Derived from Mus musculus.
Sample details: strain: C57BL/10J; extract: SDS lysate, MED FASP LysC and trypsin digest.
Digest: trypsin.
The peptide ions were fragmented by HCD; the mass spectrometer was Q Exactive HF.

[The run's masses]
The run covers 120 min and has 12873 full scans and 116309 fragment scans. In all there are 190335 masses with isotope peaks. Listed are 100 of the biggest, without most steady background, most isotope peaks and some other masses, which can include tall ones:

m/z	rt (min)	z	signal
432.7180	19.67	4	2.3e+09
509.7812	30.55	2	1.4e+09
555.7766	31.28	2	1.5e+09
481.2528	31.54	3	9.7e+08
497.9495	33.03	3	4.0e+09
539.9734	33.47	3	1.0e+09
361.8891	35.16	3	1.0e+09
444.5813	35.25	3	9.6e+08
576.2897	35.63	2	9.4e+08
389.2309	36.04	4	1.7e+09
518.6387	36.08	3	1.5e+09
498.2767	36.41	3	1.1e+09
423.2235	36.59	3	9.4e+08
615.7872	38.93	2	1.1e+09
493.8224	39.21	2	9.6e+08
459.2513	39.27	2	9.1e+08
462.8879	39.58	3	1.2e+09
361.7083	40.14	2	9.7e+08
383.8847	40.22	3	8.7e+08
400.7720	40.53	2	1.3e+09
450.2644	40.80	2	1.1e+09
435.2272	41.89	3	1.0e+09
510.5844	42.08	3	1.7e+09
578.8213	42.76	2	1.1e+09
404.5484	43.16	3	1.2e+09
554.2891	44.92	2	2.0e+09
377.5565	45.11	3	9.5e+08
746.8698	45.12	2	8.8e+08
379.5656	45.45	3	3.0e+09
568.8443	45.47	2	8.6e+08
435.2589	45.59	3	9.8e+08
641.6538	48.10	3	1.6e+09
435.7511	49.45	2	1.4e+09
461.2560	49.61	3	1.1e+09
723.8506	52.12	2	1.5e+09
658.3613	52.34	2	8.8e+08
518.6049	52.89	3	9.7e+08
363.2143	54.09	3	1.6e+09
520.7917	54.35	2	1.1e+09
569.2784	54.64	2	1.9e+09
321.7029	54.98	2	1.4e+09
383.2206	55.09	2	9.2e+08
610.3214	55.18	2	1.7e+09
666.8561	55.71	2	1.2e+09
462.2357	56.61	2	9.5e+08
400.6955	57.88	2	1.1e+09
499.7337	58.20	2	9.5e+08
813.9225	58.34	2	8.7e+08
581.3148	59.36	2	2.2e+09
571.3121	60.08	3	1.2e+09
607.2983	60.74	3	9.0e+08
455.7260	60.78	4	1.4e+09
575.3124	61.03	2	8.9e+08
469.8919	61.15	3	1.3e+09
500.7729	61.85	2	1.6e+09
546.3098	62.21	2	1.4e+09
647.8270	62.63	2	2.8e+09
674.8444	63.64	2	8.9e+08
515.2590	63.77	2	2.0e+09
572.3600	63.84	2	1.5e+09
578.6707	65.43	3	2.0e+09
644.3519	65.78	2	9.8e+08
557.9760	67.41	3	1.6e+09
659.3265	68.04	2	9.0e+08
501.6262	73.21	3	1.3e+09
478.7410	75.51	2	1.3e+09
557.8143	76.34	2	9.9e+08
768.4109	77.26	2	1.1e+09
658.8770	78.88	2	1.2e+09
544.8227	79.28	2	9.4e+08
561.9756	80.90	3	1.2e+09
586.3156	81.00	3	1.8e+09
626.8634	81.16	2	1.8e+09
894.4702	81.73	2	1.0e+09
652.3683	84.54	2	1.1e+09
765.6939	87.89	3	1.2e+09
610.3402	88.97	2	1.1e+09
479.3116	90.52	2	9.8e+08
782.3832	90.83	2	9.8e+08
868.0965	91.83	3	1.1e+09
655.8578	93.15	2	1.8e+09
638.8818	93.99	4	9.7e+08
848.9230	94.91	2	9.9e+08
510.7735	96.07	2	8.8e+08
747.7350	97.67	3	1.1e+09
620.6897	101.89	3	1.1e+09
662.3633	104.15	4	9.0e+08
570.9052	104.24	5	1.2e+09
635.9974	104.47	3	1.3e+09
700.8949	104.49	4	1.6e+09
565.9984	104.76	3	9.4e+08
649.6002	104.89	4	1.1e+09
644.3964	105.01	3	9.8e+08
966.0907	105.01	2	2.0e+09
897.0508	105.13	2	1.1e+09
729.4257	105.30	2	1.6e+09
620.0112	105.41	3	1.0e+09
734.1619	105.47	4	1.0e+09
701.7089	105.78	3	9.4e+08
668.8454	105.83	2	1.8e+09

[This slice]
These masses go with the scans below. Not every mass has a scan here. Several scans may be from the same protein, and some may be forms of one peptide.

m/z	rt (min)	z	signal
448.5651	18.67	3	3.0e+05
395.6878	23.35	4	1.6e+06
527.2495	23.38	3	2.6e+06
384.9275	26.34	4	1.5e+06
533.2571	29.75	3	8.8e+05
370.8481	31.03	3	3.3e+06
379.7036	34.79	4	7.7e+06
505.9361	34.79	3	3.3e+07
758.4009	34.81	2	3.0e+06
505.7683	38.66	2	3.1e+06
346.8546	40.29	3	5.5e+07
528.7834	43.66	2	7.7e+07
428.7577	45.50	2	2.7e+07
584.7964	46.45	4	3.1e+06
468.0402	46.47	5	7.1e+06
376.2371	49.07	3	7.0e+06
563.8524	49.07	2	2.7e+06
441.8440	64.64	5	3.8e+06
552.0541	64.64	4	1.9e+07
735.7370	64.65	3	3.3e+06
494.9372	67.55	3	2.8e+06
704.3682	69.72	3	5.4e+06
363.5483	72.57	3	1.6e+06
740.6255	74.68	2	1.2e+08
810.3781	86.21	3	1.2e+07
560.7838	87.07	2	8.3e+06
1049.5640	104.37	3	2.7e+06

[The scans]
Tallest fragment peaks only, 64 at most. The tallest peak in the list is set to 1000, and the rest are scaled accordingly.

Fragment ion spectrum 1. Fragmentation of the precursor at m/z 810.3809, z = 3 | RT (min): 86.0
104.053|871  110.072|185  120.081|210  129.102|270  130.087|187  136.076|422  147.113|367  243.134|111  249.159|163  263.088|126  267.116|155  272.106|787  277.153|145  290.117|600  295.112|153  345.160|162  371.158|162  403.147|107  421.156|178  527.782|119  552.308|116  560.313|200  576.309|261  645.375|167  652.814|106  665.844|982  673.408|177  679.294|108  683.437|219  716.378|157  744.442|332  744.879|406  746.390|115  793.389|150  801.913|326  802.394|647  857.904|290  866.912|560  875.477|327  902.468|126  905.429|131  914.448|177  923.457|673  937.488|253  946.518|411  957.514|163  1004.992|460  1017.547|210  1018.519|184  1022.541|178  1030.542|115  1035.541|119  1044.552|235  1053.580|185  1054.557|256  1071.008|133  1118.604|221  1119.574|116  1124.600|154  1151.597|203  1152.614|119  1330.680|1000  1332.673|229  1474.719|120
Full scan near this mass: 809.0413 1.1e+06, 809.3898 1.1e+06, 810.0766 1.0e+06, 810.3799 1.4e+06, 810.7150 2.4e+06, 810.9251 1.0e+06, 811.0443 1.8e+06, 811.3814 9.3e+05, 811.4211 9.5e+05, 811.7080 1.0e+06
Fragment annotation: 1330.680 (y13), 665.844 (y13²⁺), 104.053 (M immonium), 272.106 (b3-H2O), 923.457 (y18²⁺), 802.394 (y16²⁺), 290.117 (b3), 866.912 (y17²⁺), 1004.992 (y19²⁺), 136.076 (Y immonium), 946.518 (y9), 744.879 (y15²⁺), 147.113 (y1), 744.442 (y7), 875.477 (y8), 857.904 (y17-H2O²⁺), 129.102 (y1-H2O), 1118.604 (y11), 1017.547 (y10), 560.313 (y5), 130.087 (y1-NH3), 421.156 (b4), 914.448 (y18-H2O²⁺), 673.408 (y6), 249.159 (YL-CO internal), 371.158 (N(+0.98)GTP internal), 345.160 (AAMA internal), 716.378 (y14²⁺), 267.116 (MY-CO internal), 295.112 (MY internal), 793.389 (y16-H2O²⁺), 277.153 (YL internal), 263.088 (MM internal), 243.134 (LE internal), 679.294 (b6-H2O), 403.147 (b4-H2O)
Candidate: ASMMYLEN(+0.98)GTPDTAAMALERAGK [99%]
From: Gamma-soluble NSF attachment protein (Napg, Q9CWZ7)

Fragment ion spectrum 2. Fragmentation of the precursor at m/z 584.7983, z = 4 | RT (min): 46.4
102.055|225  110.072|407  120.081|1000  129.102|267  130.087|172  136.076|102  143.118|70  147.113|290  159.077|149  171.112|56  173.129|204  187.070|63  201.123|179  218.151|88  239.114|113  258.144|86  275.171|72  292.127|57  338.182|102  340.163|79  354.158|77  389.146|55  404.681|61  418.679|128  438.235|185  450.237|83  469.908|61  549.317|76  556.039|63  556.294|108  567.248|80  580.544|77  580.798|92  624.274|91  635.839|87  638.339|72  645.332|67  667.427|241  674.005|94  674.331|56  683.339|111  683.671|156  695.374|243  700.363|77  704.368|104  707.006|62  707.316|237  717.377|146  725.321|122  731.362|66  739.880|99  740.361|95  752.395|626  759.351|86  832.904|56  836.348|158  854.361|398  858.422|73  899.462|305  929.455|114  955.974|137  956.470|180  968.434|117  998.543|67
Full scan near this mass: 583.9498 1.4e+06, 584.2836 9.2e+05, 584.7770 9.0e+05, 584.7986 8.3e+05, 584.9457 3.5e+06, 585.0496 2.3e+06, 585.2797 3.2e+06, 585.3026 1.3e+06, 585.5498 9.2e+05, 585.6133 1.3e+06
Fragment annotation: 120.081 (F immonium), 110.072 (H immonium), 147.113 (y1), 129.102 (y1-H2O), 695.374 (y12-H2O²⁺), 102.055 (E immonium), 956.470 (b17²⁺ 13C), 201.123 (y2-NH3), 130.087 (y1-NH3), 683.671 (b18³⁺ 13C), 159.077 (a2), 717.377 (y19³⁺), 955.974 (b17²⁺), 929.455 (b9), 683.339 (b18³⁺), 556.294 (y5-NH3), 704.368 (y12²⁺), 739.880 (y13²⁺), 580.798 (precursor-NH3⁴⁺ 13C), 218.151 (y2), 635.839 (y11²⁺), 759.351 (b7), 580.544 (precursor-NH3⁴⁺), 858.422 (b8), 143.118 (AV-CO internal), 645.332 (y17³⁺), 731.362 (y13-NH3²⁺), 187.070 (b2), 556.039 (y20⁴⁺), 707.006 (b19³⁺), 469.908 (y12³⁺), 171.112 (AV internal)
Candidate: DACLREAVAHENNRALFHAAK [99%]
From: Gamma-soluble NSF attachment protein (Napg, Q9CWZ7)

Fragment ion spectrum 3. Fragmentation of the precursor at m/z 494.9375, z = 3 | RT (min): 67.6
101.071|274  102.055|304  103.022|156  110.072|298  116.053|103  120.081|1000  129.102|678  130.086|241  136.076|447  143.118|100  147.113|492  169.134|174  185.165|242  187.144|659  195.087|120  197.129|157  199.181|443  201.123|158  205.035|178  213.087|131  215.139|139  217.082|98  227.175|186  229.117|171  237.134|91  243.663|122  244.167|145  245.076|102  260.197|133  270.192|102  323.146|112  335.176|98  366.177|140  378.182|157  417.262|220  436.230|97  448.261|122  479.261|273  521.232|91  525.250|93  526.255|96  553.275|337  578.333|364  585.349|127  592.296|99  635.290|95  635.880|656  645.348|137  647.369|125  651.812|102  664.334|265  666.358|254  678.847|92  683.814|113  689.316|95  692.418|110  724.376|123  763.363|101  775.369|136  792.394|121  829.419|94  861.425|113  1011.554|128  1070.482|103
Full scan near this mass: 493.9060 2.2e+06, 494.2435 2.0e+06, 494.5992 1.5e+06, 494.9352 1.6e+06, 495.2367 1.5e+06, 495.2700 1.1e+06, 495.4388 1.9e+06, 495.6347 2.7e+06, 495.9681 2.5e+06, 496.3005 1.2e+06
Fragment annotation: 129.102 (y1-H2O), 147.113 (y1), 578.333 (b5), 102.055 (E immonium), 110.072 (H immonium), 101.071 (Q immonium), 479.261 (b4), 664.334 (y6), 130.086 (y1-NH3), 366.177 (b3), 775.369 (y7-NH3), 448.261 (y4), 792.394 (y7), 335.176 (y3), 237.134 (b2)
Candidate: VHELVLQSELGMK [99%]
From: Probable leucine--tRNA ligase, mitochondrial (Lars2, Q8VDC0)
Another precursor seems to contribute: GHQLQLDYFGACK, charge 3, m/z 493.91; its peaks: 195.087 (b2), 323.146 (b3), 378.182 (y4), 436.230 (b4), 525.250 (y5)

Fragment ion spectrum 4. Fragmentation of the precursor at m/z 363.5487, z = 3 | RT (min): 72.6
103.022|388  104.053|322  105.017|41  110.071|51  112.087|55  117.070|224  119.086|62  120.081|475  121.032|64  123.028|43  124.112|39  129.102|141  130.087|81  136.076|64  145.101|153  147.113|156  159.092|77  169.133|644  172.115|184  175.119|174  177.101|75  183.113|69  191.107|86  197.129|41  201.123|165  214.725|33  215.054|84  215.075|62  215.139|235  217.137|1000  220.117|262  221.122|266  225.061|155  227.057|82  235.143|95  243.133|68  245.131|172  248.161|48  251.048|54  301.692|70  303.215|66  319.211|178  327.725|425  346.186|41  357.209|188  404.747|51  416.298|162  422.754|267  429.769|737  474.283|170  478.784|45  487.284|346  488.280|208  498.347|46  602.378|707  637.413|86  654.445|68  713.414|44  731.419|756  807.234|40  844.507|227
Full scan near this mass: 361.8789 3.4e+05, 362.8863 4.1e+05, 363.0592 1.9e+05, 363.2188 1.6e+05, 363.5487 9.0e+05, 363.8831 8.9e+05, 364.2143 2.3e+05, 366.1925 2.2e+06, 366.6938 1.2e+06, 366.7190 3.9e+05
Fragment annotation: 217.137 (a2), 731.419 (y5), 602.378 (y4), 104.053 (M immonium), 422.754 (y6²⁺), 844.507 (y6), 488.280 (y7²⁺), 357.209 (y5-H2O²⁺), 245.131 (b2), 416.298 (y3), 147.113 (y1), 129.102 (y1-H2O), 130.087 (y1-NH3), 159.092 (W immonium), 301.692 (y4²⁺), 303.215 (y2), 112.087 (R-NH3 immonium), 713.414 (y5-H2O)
Candidate: LMLEWIRK [99%]
From: Protein SAAL1 (Saal1, Q9D2C2)

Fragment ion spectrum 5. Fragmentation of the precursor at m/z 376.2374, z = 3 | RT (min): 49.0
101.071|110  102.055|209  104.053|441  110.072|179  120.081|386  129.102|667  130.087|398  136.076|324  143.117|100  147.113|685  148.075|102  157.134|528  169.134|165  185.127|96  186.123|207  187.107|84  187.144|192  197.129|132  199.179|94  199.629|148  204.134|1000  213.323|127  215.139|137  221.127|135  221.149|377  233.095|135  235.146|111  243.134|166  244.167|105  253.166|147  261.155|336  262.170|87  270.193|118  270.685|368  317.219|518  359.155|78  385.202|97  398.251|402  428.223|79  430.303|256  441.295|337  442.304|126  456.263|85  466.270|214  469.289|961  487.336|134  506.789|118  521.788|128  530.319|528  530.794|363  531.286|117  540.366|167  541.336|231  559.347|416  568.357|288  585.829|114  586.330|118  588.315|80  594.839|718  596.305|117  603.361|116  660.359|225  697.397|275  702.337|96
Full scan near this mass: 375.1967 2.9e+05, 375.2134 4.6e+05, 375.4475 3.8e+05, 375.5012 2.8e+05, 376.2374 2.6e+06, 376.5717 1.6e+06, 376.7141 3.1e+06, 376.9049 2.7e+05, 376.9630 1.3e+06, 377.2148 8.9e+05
Fragment annotation: 204.134 (y2), 469.289 (b4), 147.113 (y1), 129.102 (y1-H2O), 317.219 (y3), 559.347 (y5), 398.251 (b3), 130.087 (y1-NH3), 441.295 (a4), 568.357 (b5), 697.397 (b6), 430.303 (y4), 541.336 (y5-H2O), 102.055 (E immonium), 186.123 (y2-H2O), 540.366 (a5), 199.629 (b3²⁺), 253.166 (b2-NH3), 270.193 (b2), 235.146 (b4²⁺), 101.071 (Q immonium), 187.107 (y2-NH3)
Candidate: LRQAVELLGK [99%]
From: Gamma-soluble NSF attachment protein (Napg, Q9CWZ7)

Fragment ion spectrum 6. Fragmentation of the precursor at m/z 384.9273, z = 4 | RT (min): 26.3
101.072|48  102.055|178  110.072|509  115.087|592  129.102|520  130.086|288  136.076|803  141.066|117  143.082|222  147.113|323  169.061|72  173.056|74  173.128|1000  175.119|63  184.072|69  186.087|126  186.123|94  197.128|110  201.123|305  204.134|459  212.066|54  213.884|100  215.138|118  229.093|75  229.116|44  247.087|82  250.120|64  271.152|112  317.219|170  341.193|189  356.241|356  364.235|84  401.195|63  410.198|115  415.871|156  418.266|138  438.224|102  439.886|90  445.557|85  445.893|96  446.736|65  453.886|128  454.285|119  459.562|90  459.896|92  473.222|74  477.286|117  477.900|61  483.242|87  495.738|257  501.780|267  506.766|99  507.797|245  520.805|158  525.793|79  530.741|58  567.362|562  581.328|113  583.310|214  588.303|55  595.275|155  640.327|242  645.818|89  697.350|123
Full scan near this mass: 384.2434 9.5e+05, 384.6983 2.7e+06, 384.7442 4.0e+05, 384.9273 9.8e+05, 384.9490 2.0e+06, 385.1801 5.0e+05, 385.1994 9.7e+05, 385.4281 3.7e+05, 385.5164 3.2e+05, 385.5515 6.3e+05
Fragment annotation: 129.102 (y1-H2O), 110.072 (H immonium), 147.113 (y1), 130.086 (y1-NH3), 102.055 (E immonium), 595.275 (y5), 410.198 (y7-H2O²⁺), 173.056 (b2), 212.066 (b3-H2O), 101.072 (Q immonium)
Candidate: N(+0.98)GGNQEVEIAHCHK [30%]
From: cAMP-dependent protein kinase type II-alpha regulatory subunit (Prkar2a, P12367), if the peptide is right

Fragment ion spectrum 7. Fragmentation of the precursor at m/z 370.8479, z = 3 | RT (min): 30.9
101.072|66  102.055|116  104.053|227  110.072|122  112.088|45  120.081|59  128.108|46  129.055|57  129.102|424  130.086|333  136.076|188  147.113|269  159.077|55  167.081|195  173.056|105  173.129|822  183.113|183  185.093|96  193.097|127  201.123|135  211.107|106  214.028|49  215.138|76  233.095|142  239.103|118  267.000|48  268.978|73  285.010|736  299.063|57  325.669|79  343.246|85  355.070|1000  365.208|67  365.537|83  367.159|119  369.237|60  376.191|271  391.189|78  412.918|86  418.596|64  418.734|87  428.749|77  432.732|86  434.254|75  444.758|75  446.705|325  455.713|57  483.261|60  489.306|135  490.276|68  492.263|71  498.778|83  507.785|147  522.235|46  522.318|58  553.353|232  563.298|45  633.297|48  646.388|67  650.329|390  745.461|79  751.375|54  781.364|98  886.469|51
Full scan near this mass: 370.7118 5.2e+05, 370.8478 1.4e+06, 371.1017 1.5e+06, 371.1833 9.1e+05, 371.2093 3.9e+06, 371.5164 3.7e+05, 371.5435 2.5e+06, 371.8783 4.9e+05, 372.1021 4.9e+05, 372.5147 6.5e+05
Fragment annotation: 173.129 (a2), 129.102 (y1-H2O), 650.329 (y5), 130.086 (y1-NH3), 446.705 (y7-H2O²⁺), 147.113 (y1), 104.053 (M immonium), 183.113 (b2-H2O), 201.123 (b2), 102.055 (E immonium), 781.364 (y6), 325.669 (y5²⁺), 391.189 (y6²⁺), 434.254 (y3), 455.713 (y7²⁺), 633.297 (y5-NH3), 112.088 (R-NH3 immonium), 563.298 (y4)
Candidate: SLEMSERMK [99%]
From: cAMP-dependent protein kinase type II-alpha regulatory subunit (Prkar2a, P12367)

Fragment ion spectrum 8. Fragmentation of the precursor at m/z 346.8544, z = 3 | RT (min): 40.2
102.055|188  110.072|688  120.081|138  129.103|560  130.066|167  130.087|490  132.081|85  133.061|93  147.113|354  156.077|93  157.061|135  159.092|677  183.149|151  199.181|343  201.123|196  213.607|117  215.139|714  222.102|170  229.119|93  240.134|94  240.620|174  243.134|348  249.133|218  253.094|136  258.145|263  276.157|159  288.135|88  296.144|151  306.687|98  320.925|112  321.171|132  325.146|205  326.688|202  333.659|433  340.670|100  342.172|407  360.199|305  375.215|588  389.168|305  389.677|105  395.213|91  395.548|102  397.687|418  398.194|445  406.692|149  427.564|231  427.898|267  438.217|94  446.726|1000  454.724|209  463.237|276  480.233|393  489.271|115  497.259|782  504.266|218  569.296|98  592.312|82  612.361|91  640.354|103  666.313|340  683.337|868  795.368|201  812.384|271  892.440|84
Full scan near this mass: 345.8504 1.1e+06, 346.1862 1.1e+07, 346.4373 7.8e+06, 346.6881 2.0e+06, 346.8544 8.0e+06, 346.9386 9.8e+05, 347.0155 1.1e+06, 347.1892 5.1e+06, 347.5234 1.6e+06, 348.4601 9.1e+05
Fragment annotation: 683.337 (y6), 129.103 (y1-H2O), 130.087 (y1-NH3), 333.659 (y6-NH3²⁺), 397.687 (y7-H2O²⁺), 342.172 (y6²⁺), 147.113 (y1), 199.181 (a2), 666.313 (y6-NH3), 463.237 (y8²⁺), 812.384 (y7), 258.145 (y2-H2O), 454.724 (y8-NH3²⁺), 102.055 (E immonium), 130.066 (y2-NH3²⁺), 276.157 (y2), 406.692 (y7²⁺), 569.296 (y5), 892.440 (b8)
Candidate: LIENVD(-18.01)PEK [75%]; or LIENVDPE(-18.01)K [15%]
From: Gamma-soluble NSF attachment protein (Napg, Q9CWZ7)

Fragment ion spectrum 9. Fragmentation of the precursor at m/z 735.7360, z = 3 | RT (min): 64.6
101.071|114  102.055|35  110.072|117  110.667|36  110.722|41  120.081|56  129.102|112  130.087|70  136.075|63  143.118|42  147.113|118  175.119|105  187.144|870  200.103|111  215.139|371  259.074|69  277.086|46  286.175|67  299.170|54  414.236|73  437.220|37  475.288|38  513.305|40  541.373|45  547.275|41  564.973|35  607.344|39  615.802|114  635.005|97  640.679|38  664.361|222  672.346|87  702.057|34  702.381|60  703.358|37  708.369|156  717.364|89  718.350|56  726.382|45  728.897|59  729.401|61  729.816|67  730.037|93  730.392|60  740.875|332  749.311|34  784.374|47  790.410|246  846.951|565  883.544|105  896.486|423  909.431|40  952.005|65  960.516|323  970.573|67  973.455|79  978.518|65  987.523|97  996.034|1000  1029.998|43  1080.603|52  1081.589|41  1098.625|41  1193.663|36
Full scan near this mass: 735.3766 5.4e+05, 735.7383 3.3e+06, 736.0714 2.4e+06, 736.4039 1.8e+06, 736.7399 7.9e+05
Fragment annotation: 996.034 (y17²⁺), 187.144 (a2), 846.951 (y14²⁺), 896.486 (y15²⁺), 215.139 (b2), 740.875 (y12²⁺), 960.516 (y16²⁺), 790.410 (y13²⁺), 664.361 (y17³⁺), 708.369 (y6), 110.072 (H immonium), 615.802 (y10²⁺), 101.071 (Q immonium), 200.103 (AQ internal), 175.119 (y1), 987.523 (y17-NH3²⁺), 672.346 (y11²⁺), 414.236 (b4), 286.175 (b3), 952.005 (y16-NH3²⁺), 136.075 (Y immonium), 299.170 (AQV internal), 547.275 (y9²⁺), 513.305 (b5), 640.679 (y16³⁺), 102.055 (E immonium), 702.057 (y18³⁺)
Candidate: TIAQVLVHLHRNDYVAAER [99%]
From: Gamma-soluble NSF attachment protein (Napg, Q9CWZ7)

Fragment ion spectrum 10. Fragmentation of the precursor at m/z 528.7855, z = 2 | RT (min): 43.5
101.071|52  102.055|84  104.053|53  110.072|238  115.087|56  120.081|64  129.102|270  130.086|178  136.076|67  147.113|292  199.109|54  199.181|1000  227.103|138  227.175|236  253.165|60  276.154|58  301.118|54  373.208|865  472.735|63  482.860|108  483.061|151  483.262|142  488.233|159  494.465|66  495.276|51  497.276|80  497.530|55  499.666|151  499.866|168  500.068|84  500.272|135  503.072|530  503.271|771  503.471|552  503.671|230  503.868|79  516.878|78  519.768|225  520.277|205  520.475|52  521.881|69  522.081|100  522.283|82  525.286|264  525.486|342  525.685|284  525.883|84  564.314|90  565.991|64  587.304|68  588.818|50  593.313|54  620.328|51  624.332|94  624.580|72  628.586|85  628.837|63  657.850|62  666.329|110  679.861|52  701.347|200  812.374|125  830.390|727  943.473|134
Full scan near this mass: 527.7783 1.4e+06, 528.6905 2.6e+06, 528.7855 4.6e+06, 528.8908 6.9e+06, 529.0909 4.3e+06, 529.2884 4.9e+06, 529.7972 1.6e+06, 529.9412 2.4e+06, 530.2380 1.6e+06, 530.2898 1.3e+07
Fragment annotation: 199.181 (a2), 373.208 (y3), 830.390 (y7), 147.113 (y1), 129.102 (y1-H2O), 227.175 (b2), 701.347 (y6), 130.086 (y1-NH3), 488.233 (y4), 943.473 (y8), 812.374 (y7-H2O), 102.055 (E immonium), 587.304 (y5), 276.154 (y2)
Candidate: LIENVDPEK [99%]
From: Gamma-soluble NSF attachment protein (Napg, Q9CWZ7)

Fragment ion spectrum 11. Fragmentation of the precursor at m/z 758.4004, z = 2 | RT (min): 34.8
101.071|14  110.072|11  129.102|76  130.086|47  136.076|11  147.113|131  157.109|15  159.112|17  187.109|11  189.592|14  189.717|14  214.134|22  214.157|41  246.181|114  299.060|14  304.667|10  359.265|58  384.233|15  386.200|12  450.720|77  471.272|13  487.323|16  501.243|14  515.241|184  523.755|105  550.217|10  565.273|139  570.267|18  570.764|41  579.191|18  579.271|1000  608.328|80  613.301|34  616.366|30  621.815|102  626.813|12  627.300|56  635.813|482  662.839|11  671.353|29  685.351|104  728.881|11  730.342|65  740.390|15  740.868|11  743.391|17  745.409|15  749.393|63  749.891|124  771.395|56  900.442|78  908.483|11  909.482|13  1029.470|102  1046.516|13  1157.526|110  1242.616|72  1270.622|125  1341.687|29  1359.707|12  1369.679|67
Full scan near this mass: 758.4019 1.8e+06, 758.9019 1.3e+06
Fragment annotation: 579.271 (b9²⁺), 635.813 (b10²⁺), 515.241 (b8²⁺), 147.113 (y1), 1270.622 (b10), 749.891 (precursor-NH3²⁺), 246.181 (y2), 1157.526 (b9), 685.351 (b11²⁺), 1029.470 (b8), 608.328 (b5), 900.442 (b7), 450.720 (b7²⁺), 129.102 (y1-H2O), 1242.616 (a10), 1369.679 (b11), 749.393 (precursor-H2O²⁺), 359.265 (y3), 627.300 (b10-NH3²⁺), 771.395 (b6), 130.086 (y1-NH3), 570.764 (b9-NH3²⁺), 616.366 (y5), 1341.687 (y11-H2O), 671.353 (y11-H2O²⁺), 570.267 (b9-H2O²⁺), 743.391 (a6), 487.323 (y4), 384.233 (b3), 745.409 (y6), 501.243 (ISHY internal), 101.071 (Q immonium), 471.272 (b4), 1359.707 (y11), 626.813 (b10-H2O²⁺), 386.200 (b6²⁺), 908.483 (y7), 136.076 (Y immonium), 110.072 (H immonium), 550.217 (YEEQ internal)
Candidate: RNISHYEEQLVK [99%]
From: cAMP-dependent protein kinase type II-alpha regulatory subunit (Prkar2a, P12367)

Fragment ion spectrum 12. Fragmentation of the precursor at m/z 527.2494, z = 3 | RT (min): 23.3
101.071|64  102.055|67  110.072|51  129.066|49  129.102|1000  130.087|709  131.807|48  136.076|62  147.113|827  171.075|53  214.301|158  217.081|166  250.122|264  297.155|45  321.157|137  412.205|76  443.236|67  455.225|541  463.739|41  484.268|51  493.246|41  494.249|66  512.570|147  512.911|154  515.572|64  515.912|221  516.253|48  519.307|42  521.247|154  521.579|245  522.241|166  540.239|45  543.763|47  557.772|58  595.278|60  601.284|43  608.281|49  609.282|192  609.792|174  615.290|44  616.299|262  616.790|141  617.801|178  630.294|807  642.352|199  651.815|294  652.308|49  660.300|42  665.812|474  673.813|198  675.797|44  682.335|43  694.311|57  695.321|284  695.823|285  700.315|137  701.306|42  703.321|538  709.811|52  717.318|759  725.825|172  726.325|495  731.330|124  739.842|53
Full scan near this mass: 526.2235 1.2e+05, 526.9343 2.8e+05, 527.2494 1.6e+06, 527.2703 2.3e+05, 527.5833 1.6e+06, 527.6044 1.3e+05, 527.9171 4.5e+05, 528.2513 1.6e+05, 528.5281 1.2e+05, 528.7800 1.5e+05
Fragment annotation: 129.102 (y1-H2O), 147.113 (y1), 630.294 (b5), 717.318 (b12²⁺), 130.087 (y1-NH3), 455.225 (y11³⁺), 665.812 (b11²⁺), 250.122 (y2), 521.579 (precursor-NH3³⁺), 673.813 (y11-NH3²⁺), 617.801 (y10²⁺), 217.081 (b2), 521.247 (precursor-H2O³⁺), 321.157 (y3), 731.330 (y12-NH3²⁺), 102.055 (E immonium), 101.071 (Q immonium), 739.842 (y12²⁺), 682.335 (y11²⁺)
Candidate: TDEQRCRLQEACK [99%]
From: cAMP-dependent protein kinase type II-alpha regulatory subunit (Prkar2a, P12367)

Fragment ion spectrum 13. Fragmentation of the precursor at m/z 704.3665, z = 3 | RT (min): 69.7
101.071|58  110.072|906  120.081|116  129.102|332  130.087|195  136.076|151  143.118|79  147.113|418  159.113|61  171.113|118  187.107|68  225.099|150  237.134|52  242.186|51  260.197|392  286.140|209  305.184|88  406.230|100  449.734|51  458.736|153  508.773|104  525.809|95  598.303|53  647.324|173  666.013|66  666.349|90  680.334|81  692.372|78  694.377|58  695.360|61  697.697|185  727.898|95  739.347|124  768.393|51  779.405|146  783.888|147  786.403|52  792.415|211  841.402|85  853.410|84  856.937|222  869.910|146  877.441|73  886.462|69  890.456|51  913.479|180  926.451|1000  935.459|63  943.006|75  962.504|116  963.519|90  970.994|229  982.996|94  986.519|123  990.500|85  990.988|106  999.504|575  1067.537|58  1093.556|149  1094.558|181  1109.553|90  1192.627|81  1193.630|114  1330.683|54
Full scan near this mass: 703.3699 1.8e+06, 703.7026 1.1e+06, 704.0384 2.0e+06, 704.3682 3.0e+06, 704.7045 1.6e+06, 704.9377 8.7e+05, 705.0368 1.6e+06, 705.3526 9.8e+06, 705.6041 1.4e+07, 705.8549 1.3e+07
Fragment annotation: 926.451 (b16²⁺), 999.504 (y17²⁺), 147.113 (y1), 260.197 (y2), 129.102 (y1-H2O), 970.994 (y16²⁺), 856.937 (y14²⁺), 792.415 (y13²⁺), 286.140 (b3), 130.087 (y1-NH3), 913.479 (y15²⁺), 171.113 (b2), 990.988 (y17-NH3²⁺), 727.898 (y12²⁺), 982.996 (b17²⁺), 990.500 (y17-H2O²⁺), 143.118 (a2), 692.372 (y11²⁺), 242.186 (y2-H2O)
Candidate: LGDLEEAPERERLPMDLK [99%]
From: Sodium-dependent phosphate transporter 1 (Slc20a1, Q61609)
Another precursor seems to contribute: HSVEVQVHVMSENILTGTK, charge 3, m/z 703.37; its peaks: 225.099 (b2), 305.184 (y3), 406.230 (y4), 680.334 (b6), 779.405 (b7), 1093.556 (y10), 1192.627 (y11)

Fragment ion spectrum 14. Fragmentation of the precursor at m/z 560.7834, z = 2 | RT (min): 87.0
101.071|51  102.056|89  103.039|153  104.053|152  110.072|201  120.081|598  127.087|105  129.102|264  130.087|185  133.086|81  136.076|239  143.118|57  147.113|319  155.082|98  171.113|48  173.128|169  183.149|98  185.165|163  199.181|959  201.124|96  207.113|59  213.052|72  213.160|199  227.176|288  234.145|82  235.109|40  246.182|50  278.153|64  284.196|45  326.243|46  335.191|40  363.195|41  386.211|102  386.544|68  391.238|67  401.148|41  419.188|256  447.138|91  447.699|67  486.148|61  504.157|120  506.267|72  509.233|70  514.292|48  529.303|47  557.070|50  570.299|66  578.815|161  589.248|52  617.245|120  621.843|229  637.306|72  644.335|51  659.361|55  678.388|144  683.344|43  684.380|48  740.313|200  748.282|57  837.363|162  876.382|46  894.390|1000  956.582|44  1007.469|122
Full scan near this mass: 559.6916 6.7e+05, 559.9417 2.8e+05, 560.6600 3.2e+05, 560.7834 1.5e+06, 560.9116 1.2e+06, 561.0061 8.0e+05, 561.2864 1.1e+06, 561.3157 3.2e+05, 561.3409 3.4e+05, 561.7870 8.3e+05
Fragment annotation: 894.390 (y8), 199.181 (a2), 147.113 (y1), 227.176 (b2), 129.102 (y1-H2O), 419.188 (y7²⁺), 740.313 (y6), 130.087 (y1-NH3), 837.363 (y7), 104.053 (M immonium), 1007.469 (y9), 127.087 (GP-CO internal), 155.082 (GP internal), 447.138 (PCMD internal), 506.267 (y4), 637.306 (y5), 447.699 (y8²⁺), 391.238 (y3), 278.153 (y2), 143.118 (LG-CO internal), 171.113 (LG internal), 876.382 (y8-H2O), 284.196 (b3)
Candidate: LLGPCMDIMK [99%]
From: cAMP-dependent protein kinase type II-alpha regulatory subunit (Prkar2a, P12367)

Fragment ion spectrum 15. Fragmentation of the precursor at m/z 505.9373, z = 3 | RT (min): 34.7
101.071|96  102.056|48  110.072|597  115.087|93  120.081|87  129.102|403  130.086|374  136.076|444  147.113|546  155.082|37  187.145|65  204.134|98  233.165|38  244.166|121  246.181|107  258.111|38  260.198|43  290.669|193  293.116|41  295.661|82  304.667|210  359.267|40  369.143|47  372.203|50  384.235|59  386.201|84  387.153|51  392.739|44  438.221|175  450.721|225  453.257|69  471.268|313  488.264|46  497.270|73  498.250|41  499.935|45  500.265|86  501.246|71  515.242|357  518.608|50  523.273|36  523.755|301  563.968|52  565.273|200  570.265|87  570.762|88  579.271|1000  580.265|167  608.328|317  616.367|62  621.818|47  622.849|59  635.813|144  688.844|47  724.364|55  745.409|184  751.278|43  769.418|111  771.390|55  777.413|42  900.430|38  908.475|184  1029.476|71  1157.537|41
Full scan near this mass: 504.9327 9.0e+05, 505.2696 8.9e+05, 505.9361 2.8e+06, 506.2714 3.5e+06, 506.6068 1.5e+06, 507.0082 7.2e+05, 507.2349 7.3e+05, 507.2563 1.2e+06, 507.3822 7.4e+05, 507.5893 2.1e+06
The same neutral mass as scan 11, at another charge and at about the same time. Shared peaks include scan 11's b9²⁺, b10²⁺, y1, y2, y3, y5, y6 and y7.
Fragment annotation: 579.271 (b9²⁺), 110.072 (H immonium), 147.113 (y1), 136.076 (Y immonium), 129.102 (y1-H2O), 130.086 (y1-NH3), 515.242 (b8²⁺), 608.328 (b5), 471.268 (b4), 450.721 (b7²⁺), 304.667 (b5²⁺), 908.475 (y7), 745.409 (y6), 635.813 (b10²⁺), 244.166 (y4²⁺), 246.181 (y2), 101.071 (Q immonium), 570.762 (b9-NH3²⁺), 570.265 (b9-H2O²⁺), 500.265 (precursor-NH3³⁺), 386.201 (b6²⁺), 295.661 (b5-H2O²⁺), 501.246 (ISHY internal), 1029.476 (b8), 453.257 (b4-H2O), 616.367 (y5), 384.235 (b3), 771.390 (b6), 387.153 (EEQ internal), 102.056 (E immonium), 369.143 (EEQ-H2O internal), 499.935 (precursor-H2O³⁺), 1157.537 (b9), 293.116 (YE internal), 359.267 (y3), 900.430 (b7), 258.111 (EQ internal), 523.273 (y8²⁺)
Candidate: RNISHYEEQLVK [99%]
From: cAMP-dependent protein kinase type II-alpha regulatory subunit (Prkar2a, P12367)

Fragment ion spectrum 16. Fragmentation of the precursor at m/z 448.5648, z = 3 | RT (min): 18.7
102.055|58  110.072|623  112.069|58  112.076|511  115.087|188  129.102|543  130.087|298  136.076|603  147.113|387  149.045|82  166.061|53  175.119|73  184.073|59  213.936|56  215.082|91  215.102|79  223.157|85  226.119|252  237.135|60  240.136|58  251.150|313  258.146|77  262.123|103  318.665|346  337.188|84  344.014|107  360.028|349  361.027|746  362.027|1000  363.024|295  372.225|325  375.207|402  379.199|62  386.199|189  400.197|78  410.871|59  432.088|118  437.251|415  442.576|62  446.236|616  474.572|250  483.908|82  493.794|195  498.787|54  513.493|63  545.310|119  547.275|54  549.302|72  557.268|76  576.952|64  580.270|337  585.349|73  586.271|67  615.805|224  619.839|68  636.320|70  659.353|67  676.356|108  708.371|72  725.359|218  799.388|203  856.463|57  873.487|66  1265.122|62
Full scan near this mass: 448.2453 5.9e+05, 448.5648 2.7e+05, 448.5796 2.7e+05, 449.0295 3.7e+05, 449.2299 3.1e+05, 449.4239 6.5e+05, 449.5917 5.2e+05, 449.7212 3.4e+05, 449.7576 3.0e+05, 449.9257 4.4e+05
Against scan 9, this peptide measures about 861.51 Da lighter. Recurring here: that scan's y1, y6, y9²⁺ and y10²⁺.
Fragment annotation: 110.072 (H immonium), 446.236 (y4), 136.076 (Y immonium), 318.665 (b5²⁺), 251.150 (b2), 615.805 (y10²⁺), 799.388 (b6), 545.310 (y5), 223.157 (a2), 400.197 (b6²⁺), 175.119 (y1), 708.371 (y6), 636.320 (b5), 410.871 (y10³⁺), 102.055 (E immonium), 547.275 (y9²⁺)
Candidate: LHRNDYVAAER [99%]
From: Gamma-soluble NSF attachment protein (Napg, Q9CWZ7)

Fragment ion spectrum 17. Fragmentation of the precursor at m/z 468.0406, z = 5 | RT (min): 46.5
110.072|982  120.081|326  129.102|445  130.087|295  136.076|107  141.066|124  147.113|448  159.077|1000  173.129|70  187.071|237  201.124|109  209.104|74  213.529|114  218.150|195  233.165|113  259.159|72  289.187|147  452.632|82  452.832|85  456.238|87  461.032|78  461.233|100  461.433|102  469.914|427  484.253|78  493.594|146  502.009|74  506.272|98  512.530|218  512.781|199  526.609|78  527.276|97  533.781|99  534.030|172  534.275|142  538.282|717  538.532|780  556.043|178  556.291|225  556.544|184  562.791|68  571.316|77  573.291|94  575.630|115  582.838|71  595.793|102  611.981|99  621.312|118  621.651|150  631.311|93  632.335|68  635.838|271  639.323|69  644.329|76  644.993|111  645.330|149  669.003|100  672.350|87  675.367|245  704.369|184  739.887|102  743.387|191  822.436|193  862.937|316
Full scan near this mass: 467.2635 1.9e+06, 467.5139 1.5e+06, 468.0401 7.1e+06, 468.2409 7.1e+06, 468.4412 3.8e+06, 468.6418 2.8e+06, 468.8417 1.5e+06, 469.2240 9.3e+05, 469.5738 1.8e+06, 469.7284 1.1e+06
Same neutral mass as scan 2, in a different charge state and at about the same time. Shared peaks include scan 2's b2, y1, y2, y11²⁺, y12²⁺, y12³⁺ and y13²⁺.
Fragment annotation: 159.077 (a2), 110.072 (H immonium), 147.113 (y1), 129.102 (y1-H2O), 469.914 (y12³⁺), 120.081 (F immonium), 130.087 (y1-NH3), 635.838 (y11²⁺), 187.071 (b2), 556.291 (y5-NH3), 218.150 (y2), 704.369 (y12²⁺), 289.187 (y3), 493.594 (y13³⁺), 201.124 (y2-NH3), 739.887 (y13²⁺), 571.316 (y10²⁺), 209.104 (AH internal)
Candidate: DACLREAVAHENNRALFHAAK [99%]
From: Gamma-soluble NSF attachment protein (Napg, Q9CWZ7)

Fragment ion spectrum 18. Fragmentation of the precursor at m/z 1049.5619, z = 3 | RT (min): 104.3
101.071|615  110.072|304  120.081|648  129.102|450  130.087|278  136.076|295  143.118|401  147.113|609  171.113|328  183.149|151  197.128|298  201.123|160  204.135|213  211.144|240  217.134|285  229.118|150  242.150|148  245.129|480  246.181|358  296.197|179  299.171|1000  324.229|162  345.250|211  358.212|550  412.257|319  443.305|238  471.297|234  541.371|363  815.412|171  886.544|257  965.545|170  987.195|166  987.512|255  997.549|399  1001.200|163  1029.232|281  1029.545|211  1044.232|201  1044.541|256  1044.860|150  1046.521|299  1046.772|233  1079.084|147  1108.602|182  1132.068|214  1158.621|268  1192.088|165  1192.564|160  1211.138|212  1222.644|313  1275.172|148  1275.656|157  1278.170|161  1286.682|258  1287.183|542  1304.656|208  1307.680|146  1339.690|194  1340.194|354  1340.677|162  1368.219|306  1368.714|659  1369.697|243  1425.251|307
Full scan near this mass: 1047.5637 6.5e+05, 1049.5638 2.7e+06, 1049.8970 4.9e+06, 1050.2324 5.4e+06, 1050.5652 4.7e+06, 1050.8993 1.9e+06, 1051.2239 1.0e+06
Fragment annotation: 299.171 (b3), 1368.714 (y23²⁺ 13C), 120.081 (F immonium), 101.071 (Q immonium), 147.113 (y1), 1287.183 (y22²⁺ 13C), 129.102 (y1-H2O), 143.118 (a2), 171.113 (b2), 412.257 (b4), 1222.644 (y21²⁺), 1368.219 (y23²⁺), 136.076 (Y immonium), 130.087 (y1-NH3), 1158.621 (y20²⁺), 1286.682 (y22²⁺), 204.135 (y2), 1278.170 (y22-NH3²⁺)
Candidate: AVQLYQQTANVFENEERLRQAVELLGK [90%]
From: Gamma-soluble NSF attachment protein (Napg, Q9CWZ7)

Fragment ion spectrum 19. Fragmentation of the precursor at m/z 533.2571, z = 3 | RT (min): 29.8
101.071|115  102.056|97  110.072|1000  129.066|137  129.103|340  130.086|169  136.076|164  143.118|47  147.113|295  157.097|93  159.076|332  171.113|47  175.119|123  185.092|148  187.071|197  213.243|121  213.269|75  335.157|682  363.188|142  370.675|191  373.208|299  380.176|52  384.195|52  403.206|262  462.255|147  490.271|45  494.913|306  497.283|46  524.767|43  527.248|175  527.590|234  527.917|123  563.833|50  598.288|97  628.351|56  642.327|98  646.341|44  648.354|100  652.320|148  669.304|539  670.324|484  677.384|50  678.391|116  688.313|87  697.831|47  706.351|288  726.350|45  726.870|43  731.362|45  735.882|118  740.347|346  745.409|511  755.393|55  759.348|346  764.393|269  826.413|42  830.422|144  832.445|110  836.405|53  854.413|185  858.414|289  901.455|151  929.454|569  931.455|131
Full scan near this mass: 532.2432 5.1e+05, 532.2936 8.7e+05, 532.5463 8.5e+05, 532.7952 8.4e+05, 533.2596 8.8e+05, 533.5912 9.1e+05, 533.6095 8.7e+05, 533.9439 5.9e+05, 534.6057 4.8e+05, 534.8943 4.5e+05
Compared with scan 2, this peptide measures about 738.41 Da lighter. Recurring here: that scan's b2, b7, b8 and b9. Moved by the same mass, divided by the ion's charge: that scan's y12²⁺ to 335.157 (y5²⁺ here), y13²⁺ to 370.675 (y6²⁺ here).
Fragment annotation: 110.072 (H immonium), 335.157 (y5²⁺), 929.454 (b9), 669.304 (y5), 759.348 (b7), 740.347 (y6), 159.076 (a2), 494.913 (y13³⁺), 858.414 (b8), 706.351 (y12²⁺), 403.206 (y3), 527.590 (precursor-NH3³⁺), 187.071 (b2), 370.675 (y6²⁺), 527.248 (precursor-H2O³⁺), 901.455 (a9), 830.422 (a8), 175.119 (y1), 102.056 (E immonium), 598.288 (b11²⁺), 688.313 (b6), 380.176 (b7²⁺), 143.118 (AV-CO internal), 171.113 (AV internal), 697.831 (y12-NH3²⁺), 646.341 (y11-NH3²⁺)
Candidate: DACLREAVAHENNR [99%]
From: Gamma-soluble NSF attachment protein (Napg, Q9CWZ7)
Another precursor seems to contribute: AGGGRPSSPSPSVVSEK, charge 3, m/z 533.61; its peaks: 129.066 (b2), 147.113 (y1), 363.188 (y3), 462.255 (y4), 648.354 (y6), 670.324 (b8), 745.409 (y7), 832.445 (y8), 854.413 (b10)

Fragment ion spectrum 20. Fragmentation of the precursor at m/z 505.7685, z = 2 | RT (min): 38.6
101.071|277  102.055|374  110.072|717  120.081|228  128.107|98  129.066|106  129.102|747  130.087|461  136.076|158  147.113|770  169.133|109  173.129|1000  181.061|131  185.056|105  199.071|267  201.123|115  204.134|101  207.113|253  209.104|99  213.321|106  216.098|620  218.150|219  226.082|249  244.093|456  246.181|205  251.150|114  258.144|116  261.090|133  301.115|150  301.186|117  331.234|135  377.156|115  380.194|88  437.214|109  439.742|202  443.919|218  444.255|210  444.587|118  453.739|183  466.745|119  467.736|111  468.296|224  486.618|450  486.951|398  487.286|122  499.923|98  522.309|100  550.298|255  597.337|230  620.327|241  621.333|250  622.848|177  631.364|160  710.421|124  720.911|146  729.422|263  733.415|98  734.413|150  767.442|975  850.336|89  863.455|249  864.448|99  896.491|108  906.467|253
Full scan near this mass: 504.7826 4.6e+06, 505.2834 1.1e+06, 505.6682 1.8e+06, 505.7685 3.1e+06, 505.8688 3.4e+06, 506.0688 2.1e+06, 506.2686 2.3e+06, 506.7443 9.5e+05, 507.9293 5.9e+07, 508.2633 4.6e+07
Fragment annotation: 767.442 (y7), 147.113 (y1), 129.102 (y1-H2O), 110.072 (H immonium), 216.098 (a2), 130.087 (y1-NH3), 244.093 (b2), 102.055 (E immonium), 226.082 (b2-H2O), 597.337 (y5), 468.296 (y4), 218.150 (y2), 439.742 (y8-H2O²⁺), 301.115 (b3), 331.234 (y3), 710.421 (y6), 201.123 (y2-NH3), 437.214 (GLEH internal), 896.491 (y8), 380.194 (LEH internal)
Candidate: NEGLEHLAK [99%]
From: Gamma-soluble NSF attachment protein (Napg, Q9CWZ7)

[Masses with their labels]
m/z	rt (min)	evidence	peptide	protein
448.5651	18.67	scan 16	LHRNDYVAAER	Napg
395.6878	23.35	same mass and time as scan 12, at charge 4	TDEQRCRLQEACK	Prkar2a
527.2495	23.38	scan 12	TDEQRCRLQEACK	Prkar2a
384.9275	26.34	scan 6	N(+0.98)GGNQEVEIAHCHK (only a guess)	Prkar2a, if the peptide is right
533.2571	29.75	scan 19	DACLREAVAHENNR	Napg
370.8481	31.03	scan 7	SLEMSERMK	Prkar2a
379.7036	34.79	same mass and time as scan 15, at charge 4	RNISHYEEQLVK	Prkar2a
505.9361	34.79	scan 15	RNISHYEEQLVK	Prkar2a
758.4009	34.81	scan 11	RNISHYEEQLVK	Prkar2a
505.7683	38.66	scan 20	NEGLEHLAK	Napg
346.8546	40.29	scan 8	LIENVD(-18.01)PEK (site uncertain)	Napg
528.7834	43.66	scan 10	LIENVDPEK	Napg
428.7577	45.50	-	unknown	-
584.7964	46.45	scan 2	DACLREAVAHENNRALFHAAK	Napg
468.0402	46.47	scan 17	DACLREAVAHENNRALFHAAK	Napg
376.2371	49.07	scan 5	LRQAVELLGK	Napg
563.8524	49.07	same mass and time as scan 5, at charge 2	LRQAVELLGK	Napg
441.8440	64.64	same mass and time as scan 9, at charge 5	TIAQVLVHLHRNDYVAAER	Napg
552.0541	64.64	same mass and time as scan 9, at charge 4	TIAQVLVHLHRNDYVAAER	Napg
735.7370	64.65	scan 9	TIAQVLVHLHRNDYVAAER	Napg
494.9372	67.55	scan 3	VHELVLQSELGMK	Lars2
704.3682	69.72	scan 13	LGDLEEAPERERLPMDLK	Slc20a1
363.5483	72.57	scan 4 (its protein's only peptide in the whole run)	LMLEWIRK	Saal1 (rests on one peptide)
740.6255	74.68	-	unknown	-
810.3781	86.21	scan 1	ASMMYLEN(+0.98)GTPDTAAMALERAGK	Napg
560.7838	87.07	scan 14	LLGPCMDIMK	Prkar2a
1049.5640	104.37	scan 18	AVQLYQQTANVFENEERLRQAVELLGK	Napg

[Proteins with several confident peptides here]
- Scans 1, 2, 5, 8, 9, 10, 16, 17, 18, 19 and 20: 9 peptides of Gamma-soluble NSF attachment protein (Napg, Q9CWZ7). These scans cover residues 7-15, 56-76, 101-159 and 197-215 of its 312 residues.
- Scans 7, 11, 12, 14 and 15: 4 peptides of cAMP-dependent protein kinase type II-alpha regulatory subunit (Prkar2a, P12367). These scans cover residues 120-132, 261-269 and 367-388 of its 401 residues. Scan 6 may belong here too.